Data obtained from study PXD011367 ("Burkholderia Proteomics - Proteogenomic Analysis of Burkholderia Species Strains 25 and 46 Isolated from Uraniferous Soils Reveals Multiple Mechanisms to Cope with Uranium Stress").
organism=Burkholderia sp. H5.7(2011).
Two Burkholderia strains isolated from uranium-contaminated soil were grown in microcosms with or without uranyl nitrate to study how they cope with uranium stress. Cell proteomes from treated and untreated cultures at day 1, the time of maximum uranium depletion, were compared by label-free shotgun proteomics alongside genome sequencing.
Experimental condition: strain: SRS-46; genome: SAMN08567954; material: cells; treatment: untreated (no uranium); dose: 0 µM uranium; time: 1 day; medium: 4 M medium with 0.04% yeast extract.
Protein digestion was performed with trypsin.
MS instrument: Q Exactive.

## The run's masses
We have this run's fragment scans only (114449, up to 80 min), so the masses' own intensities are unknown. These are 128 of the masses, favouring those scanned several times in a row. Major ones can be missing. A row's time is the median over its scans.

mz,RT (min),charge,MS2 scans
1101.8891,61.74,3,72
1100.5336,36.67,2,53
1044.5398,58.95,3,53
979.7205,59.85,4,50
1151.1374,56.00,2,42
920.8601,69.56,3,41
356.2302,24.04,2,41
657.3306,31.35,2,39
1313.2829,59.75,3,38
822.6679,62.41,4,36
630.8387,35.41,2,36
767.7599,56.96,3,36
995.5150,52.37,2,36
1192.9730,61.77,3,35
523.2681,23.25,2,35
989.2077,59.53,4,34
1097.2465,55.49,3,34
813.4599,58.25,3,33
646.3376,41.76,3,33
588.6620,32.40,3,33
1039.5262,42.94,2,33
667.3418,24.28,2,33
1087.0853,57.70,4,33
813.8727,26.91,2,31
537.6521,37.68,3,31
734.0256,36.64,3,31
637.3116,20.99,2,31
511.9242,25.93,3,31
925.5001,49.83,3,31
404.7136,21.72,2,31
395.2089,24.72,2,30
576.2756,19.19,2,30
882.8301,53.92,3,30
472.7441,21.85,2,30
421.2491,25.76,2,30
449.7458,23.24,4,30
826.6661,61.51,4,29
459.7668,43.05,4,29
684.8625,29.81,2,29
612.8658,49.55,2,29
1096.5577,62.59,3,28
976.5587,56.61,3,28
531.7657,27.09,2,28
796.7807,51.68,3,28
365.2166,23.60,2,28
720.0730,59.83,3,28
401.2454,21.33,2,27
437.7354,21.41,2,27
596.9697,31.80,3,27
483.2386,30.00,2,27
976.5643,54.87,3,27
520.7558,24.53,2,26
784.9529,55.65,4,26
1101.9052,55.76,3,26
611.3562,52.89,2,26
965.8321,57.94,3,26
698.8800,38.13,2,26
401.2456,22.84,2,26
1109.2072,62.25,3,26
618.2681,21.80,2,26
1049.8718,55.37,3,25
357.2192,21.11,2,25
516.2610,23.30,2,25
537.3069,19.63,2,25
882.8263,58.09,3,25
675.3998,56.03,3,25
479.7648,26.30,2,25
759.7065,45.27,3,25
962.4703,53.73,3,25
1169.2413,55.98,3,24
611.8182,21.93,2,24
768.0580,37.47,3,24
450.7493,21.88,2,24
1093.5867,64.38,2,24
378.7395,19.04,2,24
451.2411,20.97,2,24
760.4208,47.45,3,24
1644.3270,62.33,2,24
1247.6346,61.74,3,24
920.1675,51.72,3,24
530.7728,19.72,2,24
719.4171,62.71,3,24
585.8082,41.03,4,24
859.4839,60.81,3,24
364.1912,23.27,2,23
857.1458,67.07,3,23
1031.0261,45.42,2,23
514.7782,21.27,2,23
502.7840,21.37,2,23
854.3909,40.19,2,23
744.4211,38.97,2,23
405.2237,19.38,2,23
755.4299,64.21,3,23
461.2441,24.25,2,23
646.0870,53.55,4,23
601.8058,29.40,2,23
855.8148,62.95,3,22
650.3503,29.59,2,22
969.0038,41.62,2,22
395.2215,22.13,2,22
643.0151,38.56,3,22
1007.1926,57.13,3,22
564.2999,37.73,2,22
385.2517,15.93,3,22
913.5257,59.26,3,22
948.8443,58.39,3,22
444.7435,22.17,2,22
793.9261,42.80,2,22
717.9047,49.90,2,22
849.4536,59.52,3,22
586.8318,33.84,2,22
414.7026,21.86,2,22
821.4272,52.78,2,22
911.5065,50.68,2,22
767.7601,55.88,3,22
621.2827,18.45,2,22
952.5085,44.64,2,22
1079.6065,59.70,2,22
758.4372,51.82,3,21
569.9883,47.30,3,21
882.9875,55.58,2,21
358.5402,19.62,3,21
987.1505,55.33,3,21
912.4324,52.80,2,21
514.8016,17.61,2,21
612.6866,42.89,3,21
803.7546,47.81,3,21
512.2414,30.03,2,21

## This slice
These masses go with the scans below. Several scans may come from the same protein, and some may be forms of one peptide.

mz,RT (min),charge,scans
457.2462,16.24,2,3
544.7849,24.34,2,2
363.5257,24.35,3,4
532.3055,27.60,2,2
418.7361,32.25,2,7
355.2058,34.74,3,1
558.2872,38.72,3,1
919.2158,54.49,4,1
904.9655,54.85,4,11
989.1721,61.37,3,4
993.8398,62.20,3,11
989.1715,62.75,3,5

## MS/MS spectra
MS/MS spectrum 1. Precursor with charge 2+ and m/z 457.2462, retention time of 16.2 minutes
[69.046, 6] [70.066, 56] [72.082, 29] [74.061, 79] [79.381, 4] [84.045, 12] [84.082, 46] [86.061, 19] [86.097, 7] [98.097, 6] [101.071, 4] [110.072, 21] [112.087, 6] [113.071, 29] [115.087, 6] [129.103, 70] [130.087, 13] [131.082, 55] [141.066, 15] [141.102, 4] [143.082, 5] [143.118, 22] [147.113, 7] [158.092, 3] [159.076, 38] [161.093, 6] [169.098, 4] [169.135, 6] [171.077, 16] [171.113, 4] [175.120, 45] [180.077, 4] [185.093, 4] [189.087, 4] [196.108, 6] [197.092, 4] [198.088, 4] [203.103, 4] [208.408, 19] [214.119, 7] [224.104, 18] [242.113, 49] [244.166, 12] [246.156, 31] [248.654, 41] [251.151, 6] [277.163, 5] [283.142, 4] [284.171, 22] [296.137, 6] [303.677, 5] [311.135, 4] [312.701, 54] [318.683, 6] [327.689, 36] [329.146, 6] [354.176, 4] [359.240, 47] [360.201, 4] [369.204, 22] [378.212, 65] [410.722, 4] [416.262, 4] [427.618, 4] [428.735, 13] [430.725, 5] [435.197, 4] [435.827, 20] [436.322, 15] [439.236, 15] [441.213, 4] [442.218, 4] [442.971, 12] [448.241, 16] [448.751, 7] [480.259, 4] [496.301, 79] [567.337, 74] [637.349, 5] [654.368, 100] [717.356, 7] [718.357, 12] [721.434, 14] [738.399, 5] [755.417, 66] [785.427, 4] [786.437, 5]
Interpretation: GTTSAHLAR
P(correct): 99%
Peak identities: T immonium 74.061, L/I immonium 86.097, H immonium 110.072, R-NH3 immonium 112.087, a2 131.082, b2-H2O 141.066, y1-NH3 158.092, b2 159.076, int. TS-CO 161.093, int. TS-H2O 171.077, y1 175.120, int. TT-H2O 185.093, int. TS 189.087, int. TT 203.103, b3-H2O 242.113, y2 246.156, y4++ 248.654, int. HL 251.151, y5++ 284.171, int. SAH 296.137, y6-H2O++ 318.683, y6++ 327.689, b4-H2O 329.146, y3 359.240, y7-H2O++ 369.204, y7++ 378.212, y8++ 428.735, precursor-H2O++ 448.241, y4 496.301, y5 567.337, y6-NH3 637.349, y6 654.368, y7 755.417

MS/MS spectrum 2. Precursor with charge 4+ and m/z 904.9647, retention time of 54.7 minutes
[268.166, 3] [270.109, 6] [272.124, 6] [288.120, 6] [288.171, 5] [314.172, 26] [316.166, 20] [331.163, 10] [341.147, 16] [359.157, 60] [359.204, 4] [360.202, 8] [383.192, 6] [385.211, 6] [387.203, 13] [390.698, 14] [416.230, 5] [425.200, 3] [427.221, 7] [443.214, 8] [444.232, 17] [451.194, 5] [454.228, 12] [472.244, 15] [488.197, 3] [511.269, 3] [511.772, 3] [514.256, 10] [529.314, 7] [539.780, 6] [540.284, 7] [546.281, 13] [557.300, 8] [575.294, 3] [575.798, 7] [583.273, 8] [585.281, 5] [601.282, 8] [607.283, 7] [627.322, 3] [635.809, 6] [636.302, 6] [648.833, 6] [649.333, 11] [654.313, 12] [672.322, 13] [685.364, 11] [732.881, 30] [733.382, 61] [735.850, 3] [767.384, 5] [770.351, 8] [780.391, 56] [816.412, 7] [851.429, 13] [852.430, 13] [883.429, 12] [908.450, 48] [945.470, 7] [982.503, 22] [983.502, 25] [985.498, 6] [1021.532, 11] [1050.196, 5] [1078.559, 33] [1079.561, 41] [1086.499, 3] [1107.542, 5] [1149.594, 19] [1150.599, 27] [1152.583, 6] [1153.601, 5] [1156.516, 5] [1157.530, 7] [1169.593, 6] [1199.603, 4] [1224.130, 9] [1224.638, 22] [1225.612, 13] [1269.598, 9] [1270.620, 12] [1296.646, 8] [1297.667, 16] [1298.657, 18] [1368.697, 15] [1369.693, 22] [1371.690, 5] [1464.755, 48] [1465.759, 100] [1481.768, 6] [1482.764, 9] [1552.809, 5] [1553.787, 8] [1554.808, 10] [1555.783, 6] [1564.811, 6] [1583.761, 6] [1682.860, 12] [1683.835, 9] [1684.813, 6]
Interpretation: SAAEIEALAESVPHTDGVYLVPAFAGLGAPHWNAR
P(correct): 90%
Peak identities: int. VPA 268.166, int. AES-H2O 270.109, int. AAE 272.124, int. AES 288.120, int. AEI 314.172, int. PAF 316.166, a4 331.163, b4-H2O 341.147, b4 359.157, y3 360.202, int. AAEI 385.211, int. PAFA 387.203, y6++ 390.698, int. AEIE 443.214, int. PHTD 451.194, b5-H2O 454.228, b5 472.244, y9++ 511.269, y9++ M+1 511.772, y10++ 539.780, y10++ M+1 540.284, y4 546.281, y11++ 575.294, b6-H2O 583.273, b6 601.282, int. PHTDGV 607.283, y12++ 648.833, b7-H2O 654.313, b7 672.322, y14++ 732.881, b8-H2O 767.384, y6 780.391, y7 851.429, y7 M+1 852.430, y8 908.450, y28+++ 982.503, b10 985.498, y9 1021.532, y10 1078.559, y10 M+1 1079.561, y11 1149.594, y11 M+1 1150.599, y33+++ 1153.601, b24-H2O++ 1225.612, y12 1296.646, b26++ 1298.657, y14 1464.755, y30-NH3++ 1564.811

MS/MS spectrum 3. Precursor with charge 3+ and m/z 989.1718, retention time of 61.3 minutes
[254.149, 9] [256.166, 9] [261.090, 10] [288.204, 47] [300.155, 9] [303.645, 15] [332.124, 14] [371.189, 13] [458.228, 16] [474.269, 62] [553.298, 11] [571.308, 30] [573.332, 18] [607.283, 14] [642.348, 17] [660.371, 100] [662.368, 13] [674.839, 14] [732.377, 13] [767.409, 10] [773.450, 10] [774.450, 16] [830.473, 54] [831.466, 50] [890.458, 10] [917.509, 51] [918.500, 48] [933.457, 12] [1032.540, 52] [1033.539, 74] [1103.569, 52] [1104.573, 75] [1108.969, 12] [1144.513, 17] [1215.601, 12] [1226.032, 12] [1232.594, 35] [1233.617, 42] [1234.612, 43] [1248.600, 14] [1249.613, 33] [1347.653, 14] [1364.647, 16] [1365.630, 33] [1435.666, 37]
Interpretation: AALDAIAYQSLDVLAAM(ox)EADSGISVGELR
P(correct): 90%
Peak identities: b3 256.166, y2 288.204, int. ALD 300.155, b4 371.189, y4 474.269, y5 573.332, y6-H2O 642.348, y6 660.371, y7 773.450, y8 830.473, y9 917.509, y10 1032.540, y11 1103.569, b12-NH3 1215.601, b12 1232.594

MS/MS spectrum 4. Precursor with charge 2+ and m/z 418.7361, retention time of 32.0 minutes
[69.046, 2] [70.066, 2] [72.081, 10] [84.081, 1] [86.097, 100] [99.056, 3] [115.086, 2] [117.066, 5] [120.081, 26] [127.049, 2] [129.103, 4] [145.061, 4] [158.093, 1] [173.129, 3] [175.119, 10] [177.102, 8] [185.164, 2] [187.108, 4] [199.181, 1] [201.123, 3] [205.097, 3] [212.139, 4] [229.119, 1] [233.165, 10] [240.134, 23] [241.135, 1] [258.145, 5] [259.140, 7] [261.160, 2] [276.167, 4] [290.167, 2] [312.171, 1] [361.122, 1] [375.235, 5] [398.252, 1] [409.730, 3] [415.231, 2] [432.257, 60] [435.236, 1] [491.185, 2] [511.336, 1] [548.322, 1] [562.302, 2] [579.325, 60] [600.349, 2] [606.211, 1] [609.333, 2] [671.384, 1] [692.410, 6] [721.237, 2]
Interpretation: GSLFGVTR
P(correct): 99%
Peak identities: V immonium 72.081, L/I immonium 86.097, a2 117.066, F immonium 120.081, b2-H2O 127.049, b2 145.061, y1-NH3 158.093, int. SL-CO 173.129, y1 175.119, int. FG-CO 177.102, int. SL 201.123, int. FG 205.097, int. LF-CO 233.165, b3-H2O 240.134, b3 258.145, y2-NH3 259.140, int. LF 261.160, y2 276.167, y5++ 290.167, y3 375.235, precursor-H2O++ 409.730, y4-NH3 415.231, y4 432.257, y5-NH3 562.302, y5 579.325, y6 692.410

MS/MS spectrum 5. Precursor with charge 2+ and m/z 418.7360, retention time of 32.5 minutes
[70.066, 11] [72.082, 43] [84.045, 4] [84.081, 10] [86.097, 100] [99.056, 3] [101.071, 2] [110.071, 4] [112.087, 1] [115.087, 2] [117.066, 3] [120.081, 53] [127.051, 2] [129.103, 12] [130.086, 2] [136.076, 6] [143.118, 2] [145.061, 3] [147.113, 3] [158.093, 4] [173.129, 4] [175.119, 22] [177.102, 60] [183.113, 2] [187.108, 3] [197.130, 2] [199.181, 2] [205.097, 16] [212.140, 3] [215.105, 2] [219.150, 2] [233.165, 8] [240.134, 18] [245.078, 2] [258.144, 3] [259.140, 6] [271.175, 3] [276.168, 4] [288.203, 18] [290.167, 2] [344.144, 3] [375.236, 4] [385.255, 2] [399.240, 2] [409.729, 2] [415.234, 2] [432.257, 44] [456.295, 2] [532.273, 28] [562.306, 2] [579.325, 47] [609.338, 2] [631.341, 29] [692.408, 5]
Same precursor as scan 4. Shared peaks include that scan's b3, y1, y2, y3, y4, y5, y5++ and y6.
Interpretation: GSLFGVTR
P(correct): 99%
Peak identities: V immonium 72.082, L/I immonium 86.097, R-NH3 immonium 112.087, a2 117.066, F immonium 120.081, b2-H2O 127.051, b2 145.061, y1-NH3 158.093, y1 175.119, int. FG-CO 177.102, int. FG 205.097, b3-H2O 240.134, b3 258.144, y2-NH3 259.140, y2 276.168, y5++ 290.167, y3 375.236, precursor-H2O++ 409.729, y4-NH3 415.234, y4 432.257, y5 579.325, y6 692.408

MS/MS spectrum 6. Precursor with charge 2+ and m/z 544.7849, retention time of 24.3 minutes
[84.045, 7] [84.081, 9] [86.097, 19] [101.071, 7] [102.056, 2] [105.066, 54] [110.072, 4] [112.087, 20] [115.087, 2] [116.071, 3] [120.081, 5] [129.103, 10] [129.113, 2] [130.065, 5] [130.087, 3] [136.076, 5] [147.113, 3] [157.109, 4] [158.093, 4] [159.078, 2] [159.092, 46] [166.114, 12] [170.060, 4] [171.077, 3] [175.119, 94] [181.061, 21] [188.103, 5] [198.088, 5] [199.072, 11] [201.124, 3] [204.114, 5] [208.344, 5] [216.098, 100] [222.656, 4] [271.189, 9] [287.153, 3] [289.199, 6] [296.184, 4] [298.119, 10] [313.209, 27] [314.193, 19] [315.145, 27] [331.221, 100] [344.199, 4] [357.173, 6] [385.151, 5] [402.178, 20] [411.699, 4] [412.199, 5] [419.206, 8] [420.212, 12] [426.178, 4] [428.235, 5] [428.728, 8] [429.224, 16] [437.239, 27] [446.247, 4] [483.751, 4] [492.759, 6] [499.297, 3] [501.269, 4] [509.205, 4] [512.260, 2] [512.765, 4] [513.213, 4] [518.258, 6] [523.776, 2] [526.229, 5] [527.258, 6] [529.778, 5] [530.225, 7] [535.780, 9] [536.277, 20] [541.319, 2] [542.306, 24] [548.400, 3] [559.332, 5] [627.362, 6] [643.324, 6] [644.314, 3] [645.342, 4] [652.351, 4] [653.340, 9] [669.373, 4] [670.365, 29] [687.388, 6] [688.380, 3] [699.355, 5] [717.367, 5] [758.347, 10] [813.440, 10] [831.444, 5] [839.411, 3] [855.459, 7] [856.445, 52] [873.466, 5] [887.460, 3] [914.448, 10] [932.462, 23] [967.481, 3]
Interpretation: SQWQLDRR
P(correct): 99%
Peak identities: Q-NH3 immonium 84.045, L/I immonium 86.097, Q immonium 101.071, R-NH3 immonium 112.087, R immonium 129.113, y1-H2O 157.109, y1-NH3 158.093, W immonium 159.092, y1 175.119, a2 188.103, b2-H2O 198.088, b2-NH3 199.072, b2 216.098, int. QW-CO 287.153, y2-H2O 313.209, y2-NH3 314.193, int. QW 315.145, y2 331.221, y5++ 344.199, b3-NH3 385.151, b3 402.178, y3-H2O 428.235, y6-NH3++ 428.728, y3-NH3 429.224, y6++ 437.239, y3 446.247, y7-NH3++ 492.759, y7++ 501.269, b4-NH3 513.213, precursor-H2O++ 535.780, y4-H2O 541.319, y4-NH3 542.306, y4 559.332, b5 643.324, y5-NH3 670.365, y5 687.388, b6 758.347, y6-H2O 855.459, y6-NH3 856.445, y6 873.466, b7 914.448

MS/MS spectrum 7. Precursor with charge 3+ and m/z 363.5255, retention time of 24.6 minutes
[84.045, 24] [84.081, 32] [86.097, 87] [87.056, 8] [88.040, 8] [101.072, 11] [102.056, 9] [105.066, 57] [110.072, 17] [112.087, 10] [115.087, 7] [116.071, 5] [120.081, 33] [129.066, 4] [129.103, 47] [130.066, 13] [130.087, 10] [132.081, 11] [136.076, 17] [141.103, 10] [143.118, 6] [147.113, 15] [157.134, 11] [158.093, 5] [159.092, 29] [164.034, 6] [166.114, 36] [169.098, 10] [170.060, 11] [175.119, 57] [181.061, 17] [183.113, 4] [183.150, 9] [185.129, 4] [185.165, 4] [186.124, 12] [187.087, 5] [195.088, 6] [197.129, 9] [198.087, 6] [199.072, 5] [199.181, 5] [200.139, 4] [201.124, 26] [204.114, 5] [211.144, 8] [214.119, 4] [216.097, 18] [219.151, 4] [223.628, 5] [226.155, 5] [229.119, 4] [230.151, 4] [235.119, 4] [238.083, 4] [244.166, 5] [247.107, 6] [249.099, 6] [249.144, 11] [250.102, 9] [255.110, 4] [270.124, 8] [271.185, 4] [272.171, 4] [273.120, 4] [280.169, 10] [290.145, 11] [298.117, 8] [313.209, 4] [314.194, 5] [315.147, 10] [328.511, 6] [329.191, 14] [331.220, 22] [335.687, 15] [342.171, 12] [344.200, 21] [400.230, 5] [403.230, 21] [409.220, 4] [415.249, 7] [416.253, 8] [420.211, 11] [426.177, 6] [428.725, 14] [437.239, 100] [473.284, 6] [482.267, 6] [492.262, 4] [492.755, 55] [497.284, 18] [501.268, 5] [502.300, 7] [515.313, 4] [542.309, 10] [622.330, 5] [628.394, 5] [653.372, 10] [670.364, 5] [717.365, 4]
The same neutral mass as scan 6, at another charge and at about the same time. Shared peaks include scan 6's b2, y1, y2, y5++, y6++ and y7++.
Interpretation: SQWQLDRR
P(correct): 99%
Peak identities: Q-NH3 immonium 84.045, L/I immonium 86.097, D immonium 88.040, Q immonium 101.072, R-NH3 immonium 112.087, y1-NH3 158.093, W immonium 159.092, y2++ 166.114, y1 175.119, b2-H2O 198.087, b2-NH3 199.072, b2 216.097, y3++ 223.628, y4++ 280.169, y2-H2O 313.209, y2-NH3 314.194, y2 331.220, y5-NH3++ 335.687, y5++ 344.200, y6-NH3++ 428.725, y6++ 437.239, y7-H2O++ 492.262, y7-NH3++ 492.755, y7++ 501.268, y4-NH3 542.309, y5-NH3 670.364

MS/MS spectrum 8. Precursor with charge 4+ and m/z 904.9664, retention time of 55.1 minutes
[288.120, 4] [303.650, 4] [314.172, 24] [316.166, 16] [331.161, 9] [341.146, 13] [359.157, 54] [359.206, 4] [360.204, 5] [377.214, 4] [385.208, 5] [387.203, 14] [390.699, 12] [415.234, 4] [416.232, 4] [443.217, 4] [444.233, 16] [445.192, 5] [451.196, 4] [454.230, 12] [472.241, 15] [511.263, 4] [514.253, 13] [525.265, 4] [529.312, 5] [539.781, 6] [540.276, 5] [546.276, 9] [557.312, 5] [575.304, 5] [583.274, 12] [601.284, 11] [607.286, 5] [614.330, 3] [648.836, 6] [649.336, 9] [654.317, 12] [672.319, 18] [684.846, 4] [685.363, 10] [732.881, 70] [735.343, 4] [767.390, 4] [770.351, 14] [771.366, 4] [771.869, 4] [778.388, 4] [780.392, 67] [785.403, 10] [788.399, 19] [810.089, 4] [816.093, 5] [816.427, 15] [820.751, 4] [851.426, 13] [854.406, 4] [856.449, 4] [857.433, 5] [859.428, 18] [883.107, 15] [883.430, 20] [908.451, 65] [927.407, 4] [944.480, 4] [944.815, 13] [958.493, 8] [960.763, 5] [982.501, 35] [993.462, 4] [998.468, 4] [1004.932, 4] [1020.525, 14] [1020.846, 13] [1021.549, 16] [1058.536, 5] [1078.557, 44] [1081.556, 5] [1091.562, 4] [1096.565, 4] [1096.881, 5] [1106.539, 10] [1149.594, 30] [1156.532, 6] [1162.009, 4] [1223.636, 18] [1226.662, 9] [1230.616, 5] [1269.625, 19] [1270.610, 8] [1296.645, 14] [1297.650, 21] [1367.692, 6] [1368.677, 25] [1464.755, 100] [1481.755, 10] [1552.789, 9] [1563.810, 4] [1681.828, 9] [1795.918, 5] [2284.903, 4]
The same precursor as scan 2 and at about the same time. The peaks in common include scan 2's y10++, y11, y11++, y12, y12++, y14, y14++ and y28+++.
Interpretation: SAAEIEALAESVPHTDGVYLVPAFAGLGAPHWNAR
P(correct): 99%
Peak identities: int. AES 288.120, int. AEI 314.172, int. PAF 316.166, a4 331.161, b4-H2O 341.146, b4 359.157, y3 360.204, int. AAEI 385.208, int. PAFA 387.203, y6++ 390.699, int. VPAF 415.234, int. AEIE 443.217, int. PHTD 451.196, b5-H2O 454.230, b5 472.241, y9++ 511.263, y10++ 539.781, y4 546.276, int. PAFAGL 557.312, y11++ 575.304, b6-H2O 583.274, b6 601.284, int. PHTDGV 607.286, y12++ 648.836, b7-H2O 654.317, b7 672.319, y14++ 732.881, b8-H2O 767.390, y6 780.392, b8 785.403, y23+++ 816.093, y23+++ M+1 816.427, y7 851.426, b9 856.449, y8 908.451, y27+++ 944.815, y28+++ 982.501, y9 1021.549, y10 1078.557, y11 1149.594, y23++ 1223.636, y12 1296.645, y12 M+1 1297.650, y13 1367.692, y14 1464.755, y15 1563.810

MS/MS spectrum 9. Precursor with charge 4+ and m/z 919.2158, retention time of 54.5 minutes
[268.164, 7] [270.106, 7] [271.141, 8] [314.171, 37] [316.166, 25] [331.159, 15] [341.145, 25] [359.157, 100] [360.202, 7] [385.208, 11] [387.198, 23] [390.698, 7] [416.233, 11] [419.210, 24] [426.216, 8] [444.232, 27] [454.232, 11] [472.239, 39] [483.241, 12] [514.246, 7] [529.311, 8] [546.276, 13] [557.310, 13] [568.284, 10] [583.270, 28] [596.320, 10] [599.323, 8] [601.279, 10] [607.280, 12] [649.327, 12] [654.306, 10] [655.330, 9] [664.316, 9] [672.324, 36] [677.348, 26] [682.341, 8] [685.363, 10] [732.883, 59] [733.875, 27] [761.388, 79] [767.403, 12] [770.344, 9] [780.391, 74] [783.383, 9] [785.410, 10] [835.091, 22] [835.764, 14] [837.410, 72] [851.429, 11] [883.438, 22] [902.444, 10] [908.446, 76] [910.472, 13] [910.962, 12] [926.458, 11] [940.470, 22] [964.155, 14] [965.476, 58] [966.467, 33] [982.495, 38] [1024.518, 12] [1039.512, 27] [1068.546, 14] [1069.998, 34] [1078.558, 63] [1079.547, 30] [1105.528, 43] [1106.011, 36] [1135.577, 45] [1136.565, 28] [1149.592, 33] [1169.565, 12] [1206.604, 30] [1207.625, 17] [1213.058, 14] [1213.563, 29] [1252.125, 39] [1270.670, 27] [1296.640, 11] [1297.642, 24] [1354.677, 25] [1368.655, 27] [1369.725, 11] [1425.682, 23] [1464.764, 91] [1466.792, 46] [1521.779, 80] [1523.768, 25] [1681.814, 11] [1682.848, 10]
Interpretation: SAAEIEALAESVPHTDGVYLVPAFAGLGAPH(cam)WNAR
P(correct): 35%
Peak identities: int. VPA 268.164, int. AEI 314.171, int. PAF 316.166, a4 331.159, b4-H2O 341.145, b4 359.157, y3 360.202, int. AAEI 385.208, y6++ 419.210, b5-H2O 454.232, b5 472.239, y8++ 483.241, y4 546.276, int. PAFAGL 557.310, y10++ 568.284, b6-H2O 583.270, b6 601.279, int. PHTDGV 607.280, b7-H2O 654.306, b7 672.324, y12++ 677.348, y14++ 761.388, b8-H2O 767.403, b8 785.410, y23+++ 835.091, y6 837.410, y7 908.446, y17-NH3++ 940.470, y8 965.476, y9 1078.558, y10 1135.577, y11 1206.604, y23++ 1252.125, y14 1521.779

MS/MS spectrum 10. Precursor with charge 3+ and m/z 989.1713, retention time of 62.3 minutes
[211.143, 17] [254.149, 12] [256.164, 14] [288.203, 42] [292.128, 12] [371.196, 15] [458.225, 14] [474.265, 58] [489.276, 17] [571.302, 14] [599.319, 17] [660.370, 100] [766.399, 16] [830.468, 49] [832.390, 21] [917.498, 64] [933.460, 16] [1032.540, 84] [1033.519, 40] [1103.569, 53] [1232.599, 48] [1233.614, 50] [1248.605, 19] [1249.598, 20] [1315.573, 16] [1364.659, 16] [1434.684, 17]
Same precursor as scan 3. Shared peaks include scan 3's b12, y2, y4, y6, y8, y9, y10 and y11.
Interpretation: AALDAIAYQSLDVLAAM(ox)EADSGISVGELR
P(correct): 90%
Peak identities: b3 256.164, y2 288.203, int. YQ 292.128, b4 371.196, y4 474.265, y6 660.370, y8 830.468, y9 917.498, y10 1032.540, y11 1103.569, b12 1232.599

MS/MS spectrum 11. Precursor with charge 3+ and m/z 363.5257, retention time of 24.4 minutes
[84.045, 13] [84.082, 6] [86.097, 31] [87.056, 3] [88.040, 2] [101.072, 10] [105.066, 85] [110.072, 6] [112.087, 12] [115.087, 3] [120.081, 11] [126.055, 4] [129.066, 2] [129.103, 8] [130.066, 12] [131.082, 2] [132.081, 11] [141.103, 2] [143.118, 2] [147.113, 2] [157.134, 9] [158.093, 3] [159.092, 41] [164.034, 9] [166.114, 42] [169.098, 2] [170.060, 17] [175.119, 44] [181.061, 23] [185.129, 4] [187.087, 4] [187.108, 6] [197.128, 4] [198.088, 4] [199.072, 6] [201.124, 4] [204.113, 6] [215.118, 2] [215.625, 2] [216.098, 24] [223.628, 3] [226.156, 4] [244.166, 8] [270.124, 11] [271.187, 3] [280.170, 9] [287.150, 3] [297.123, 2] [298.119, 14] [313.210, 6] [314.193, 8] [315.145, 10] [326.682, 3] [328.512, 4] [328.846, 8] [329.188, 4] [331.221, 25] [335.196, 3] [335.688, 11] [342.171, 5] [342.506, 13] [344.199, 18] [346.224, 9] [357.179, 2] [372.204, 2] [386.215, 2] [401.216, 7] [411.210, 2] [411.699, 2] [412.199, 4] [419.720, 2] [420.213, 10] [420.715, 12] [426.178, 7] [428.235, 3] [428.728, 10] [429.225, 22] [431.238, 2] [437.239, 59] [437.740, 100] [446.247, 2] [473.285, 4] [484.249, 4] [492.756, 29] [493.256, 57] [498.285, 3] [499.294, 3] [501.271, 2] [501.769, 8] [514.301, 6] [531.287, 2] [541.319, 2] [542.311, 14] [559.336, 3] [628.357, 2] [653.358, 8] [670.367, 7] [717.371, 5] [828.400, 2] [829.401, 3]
Same neutral mass as scan 6, in a different charge state and at about the same time. Recurring here: that scan's b2, y1, y2, y3, y4, y5++, y6++ and y7++.
Interpretation: SQWQLDRR
P(correct): 99%
Peak identities: Q-NH3 immonium 84.045, L/I immonium 86.097, D immonium 88.040, Q immonium 101.072, R-NH3 immonium 112.087, y1-NH3 158.093, W immonium 159.092, y2++ 166.114, y1 175.119, b2-H2O 198.088, b2-NH3 199.072, b2 216.098, y3++ 223.628, y4++ 280.170, y2-H2O 313.210, y2-NH3 314.193, y2 331.221, y5-H2O++ 335.196, y5-NH3++ 335.688, y5++ 344.199, int. QLD 357.179, y3-H2O 428.235, y6-NH3++ 428.728, y3-NH3 429.225, y6++ 437.239, y3 446.247, y7-NH3++ 492.756, y7++ 501.271, y4-H2O 541.319, y4 559.336, y5-NH3 670.367

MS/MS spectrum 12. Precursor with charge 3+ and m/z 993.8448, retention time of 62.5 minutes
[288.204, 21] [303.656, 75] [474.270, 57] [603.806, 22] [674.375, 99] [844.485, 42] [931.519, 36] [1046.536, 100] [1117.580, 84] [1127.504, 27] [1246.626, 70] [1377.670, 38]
Interpretation: AALDSIAYQSLDVLAAMEADSGISIGELR
P(correct): 90%
Peak identities: y2 288.204, y4 474.270, y6 674.375, y8 844.485, y9 931.519, y10 1046.536, y11 1117.580, y12 1246.626, y13 1377.670

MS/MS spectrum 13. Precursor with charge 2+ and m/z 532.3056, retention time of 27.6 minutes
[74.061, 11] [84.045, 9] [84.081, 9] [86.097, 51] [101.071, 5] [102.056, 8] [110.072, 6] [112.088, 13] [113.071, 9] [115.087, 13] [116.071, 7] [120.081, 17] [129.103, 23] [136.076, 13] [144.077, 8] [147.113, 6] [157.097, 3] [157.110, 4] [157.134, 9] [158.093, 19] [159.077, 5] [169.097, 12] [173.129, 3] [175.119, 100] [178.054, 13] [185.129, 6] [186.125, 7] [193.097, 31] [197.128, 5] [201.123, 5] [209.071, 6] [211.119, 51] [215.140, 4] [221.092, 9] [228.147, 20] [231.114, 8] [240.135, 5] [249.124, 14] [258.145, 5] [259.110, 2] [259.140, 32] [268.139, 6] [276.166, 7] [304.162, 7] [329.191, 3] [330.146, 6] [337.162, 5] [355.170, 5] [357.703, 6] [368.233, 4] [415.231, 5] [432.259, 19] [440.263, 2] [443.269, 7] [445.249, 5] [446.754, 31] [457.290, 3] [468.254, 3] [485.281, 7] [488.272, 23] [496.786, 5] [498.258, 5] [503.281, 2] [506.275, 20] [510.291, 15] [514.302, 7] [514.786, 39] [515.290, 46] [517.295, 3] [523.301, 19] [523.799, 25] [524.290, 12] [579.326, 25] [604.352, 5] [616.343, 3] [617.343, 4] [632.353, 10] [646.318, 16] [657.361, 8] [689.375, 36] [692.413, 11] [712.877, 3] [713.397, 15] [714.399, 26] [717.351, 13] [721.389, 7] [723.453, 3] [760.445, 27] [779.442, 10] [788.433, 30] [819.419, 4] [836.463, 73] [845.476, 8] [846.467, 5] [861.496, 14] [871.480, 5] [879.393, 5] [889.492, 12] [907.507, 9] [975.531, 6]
Relative to scan 4, this peptide measures about 227.14 Da heavier. The peaks in common include scan 4's y1, y2, y4, y5 and y6. Moved by the same mass: scan 4's b3 to 485.281 (b5 here).
Interpretation: ARGSLFGVTR
P(correct): 99%
Peak identities: T immonium 74.061, L/I immonium 86.097, R-NH3 immonium 112.088, F immonium 120.081, int. GV-CO 129.103, int. GV 157.097, y1-H2O 157.110, y1-NH3 158.093, int. SL-CO 173.129, y1 175.119, int. SL 201.123, b2-NH3 211.119, b2 228.147, int. GSL-H2O 240.135, int. GSL 258.145, y2-NH3 259.140, b3-NH3 268.139, y2 276.166, b4-NH3 355.170, y4-NH3 415.231, y4 432.259, b9++ 445.249, a5 457.290, b5-NH3 468.254, b5 485.281, y9-NH3++ 488.272, y9++ 496.786, precursor-H2O++ 523.301, precursor-H2O++ M+1 523.799, y5 579.326, b6 632.353, b7 689.375, y6 692.413, y7 779.442, y8 836.463, a9 861.496, b9-H2O 871.480, b9 889.492, y9-NH3 975.531

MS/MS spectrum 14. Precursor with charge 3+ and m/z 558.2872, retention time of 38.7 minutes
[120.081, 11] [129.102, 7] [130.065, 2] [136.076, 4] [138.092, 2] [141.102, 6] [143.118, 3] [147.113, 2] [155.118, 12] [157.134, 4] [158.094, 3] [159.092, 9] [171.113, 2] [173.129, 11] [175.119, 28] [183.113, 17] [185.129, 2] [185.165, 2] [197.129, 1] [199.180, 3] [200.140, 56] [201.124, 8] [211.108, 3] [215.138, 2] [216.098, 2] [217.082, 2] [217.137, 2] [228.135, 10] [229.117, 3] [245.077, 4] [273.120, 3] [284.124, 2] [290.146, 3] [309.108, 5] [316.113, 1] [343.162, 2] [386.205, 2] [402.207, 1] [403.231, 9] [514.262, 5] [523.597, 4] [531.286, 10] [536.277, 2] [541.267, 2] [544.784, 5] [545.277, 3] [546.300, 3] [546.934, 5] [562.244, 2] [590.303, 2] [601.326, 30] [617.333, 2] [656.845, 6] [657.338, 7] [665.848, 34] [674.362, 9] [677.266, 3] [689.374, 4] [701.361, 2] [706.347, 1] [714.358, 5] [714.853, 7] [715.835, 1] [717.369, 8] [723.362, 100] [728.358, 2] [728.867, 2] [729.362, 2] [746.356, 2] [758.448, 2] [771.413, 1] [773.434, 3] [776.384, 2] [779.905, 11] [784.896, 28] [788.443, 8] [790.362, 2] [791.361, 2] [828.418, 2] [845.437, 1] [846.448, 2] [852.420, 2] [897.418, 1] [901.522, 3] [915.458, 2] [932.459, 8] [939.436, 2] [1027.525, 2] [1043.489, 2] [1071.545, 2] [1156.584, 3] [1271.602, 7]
Interpretation: NLDELRSQWQLDR
P(correct): 99%
Peak identities: y1-NH3 158.094, W immonium 159.092, y1 175.119, a2 200.140, int. LD-CO 201.124, b2-NH3 211.108, int. SQ 216.098, int. DE-CO 217.082, b2 228.135, int. LD 229.117, int. DE 245.077, y2-NH3 273.120, y2 290.146, b3 343.162, y3-NH3 386.205, y3 403.231, y4-NH3 514.262, y4 531.286, y8++ 544.784, y9++ 601.326, y10-H2O++ 656.845, y10-NH3++ 657.338, y10++ 665.848, y11-H2O++ 714.358, y11-NH3++ 714.853, y5 717.369, y11++ 723.362, y12++ 779.905, b7 828.418, y7 932.459

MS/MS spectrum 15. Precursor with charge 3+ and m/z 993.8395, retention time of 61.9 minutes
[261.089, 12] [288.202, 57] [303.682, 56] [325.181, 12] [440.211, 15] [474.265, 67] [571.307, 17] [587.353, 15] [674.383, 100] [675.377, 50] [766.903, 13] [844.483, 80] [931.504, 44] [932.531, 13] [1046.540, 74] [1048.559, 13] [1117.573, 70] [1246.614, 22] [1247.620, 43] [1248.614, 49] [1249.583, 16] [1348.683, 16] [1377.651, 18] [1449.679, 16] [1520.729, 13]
The same precursor as scan 12. Recurring here: scan 12's y4, y6, y8, y9, y10, y11, y12 and y13.
Interpretation: AALDSIAYQSLDVLAAMEADSGISIGELR
P(correct): 90%
Peak identities: int. ME 261.089, y2 288.202, b5-H2O 440.211, y4 474.265, b6 571.307, y5 587.353, y6 674.383, y8 844.483, y9 931.504, y10 1046.540, y11 1117.573, y12 1246.614, b12 1248.614, y13 1377.651

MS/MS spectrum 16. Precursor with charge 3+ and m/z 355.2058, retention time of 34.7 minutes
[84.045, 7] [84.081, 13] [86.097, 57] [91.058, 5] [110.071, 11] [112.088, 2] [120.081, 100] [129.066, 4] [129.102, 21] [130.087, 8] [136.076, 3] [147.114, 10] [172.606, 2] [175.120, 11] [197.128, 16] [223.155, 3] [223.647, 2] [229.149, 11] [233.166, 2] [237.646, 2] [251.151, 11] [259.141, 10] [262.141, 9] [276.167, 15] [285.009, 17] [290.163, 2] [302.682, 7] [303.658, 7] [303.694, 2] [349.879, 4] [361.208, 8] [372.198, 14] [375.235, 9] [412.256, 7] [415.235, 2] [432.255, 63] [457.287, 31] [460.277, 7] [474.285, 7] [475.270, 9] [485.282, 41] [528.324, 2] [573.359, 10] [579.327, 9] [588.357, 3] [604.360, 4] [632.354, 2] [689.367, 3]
Same neutral mass as scan 13, at another charge, but 7 min later. Shared peaks include that scan's b5, b6, b7, y1, y2, y4 and y5.
Interpretation: ARGSLFGVTR
P(correct): 99%
Peak identities: L/I immonium 86.097, R-NH3 immonium 112.088, F immonium 120.081, y1 175.120, y2-NH3 259.141, y2 276.167, y5++ 290.163, b4 372.198, y3 375.235, y4-NH3 415.235, y4 432.255, a5 457.287, b5 485.282, y5 579.327, a6 604.360, b6 632.354, b7 689.367

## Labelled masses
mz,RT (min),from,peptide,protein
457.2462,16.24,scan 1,GTTSAHLAR,glpK
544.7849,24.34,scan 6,SQWQLDRR,glpK
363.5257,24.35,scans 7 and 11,SQWQLDRR,glpK
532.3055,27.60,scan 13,ARGSLFGVTR,glpK
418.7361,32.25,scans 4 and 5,GSLFGVTR,glpK
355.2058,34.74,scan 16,ARGSLFGVTR,glpK
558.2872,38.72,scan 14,NLDELRSQWQLDR,glpK
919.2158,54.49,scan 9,SAAEIEALAESVPHTDGVYLVPAFAGLGAPH(cam)WNAR (only a guess),"glpK, if the peptide is right"
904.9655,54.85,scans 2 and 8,SAAEIEALAESVPHTDGVYLVPAFAGLGAPHWNAR,glpK
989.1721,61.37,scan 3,AALDAIAYQSLDVLAAM(ox)EADSGISVGELR,glpK
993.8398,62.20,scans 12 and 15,AALDSIAYQSLDVLAAMEADSGISIGELR,a variant or close relative of glpK
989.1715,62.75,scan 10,AALDAIAYQSLDVLAAM(ox)EADSGISVGELR,glpK

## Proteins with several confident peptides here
- Scans 1, 2, 3, 4, 5, 6, 7, 8, 10, 11, 12, 13, 14, 15 and 16: 8 peptides of Glycerol kinase (glpK, A0ABD6Q9M5, Burkholderia ubonensis) or of its close relatives. Scan 9 may belong here too.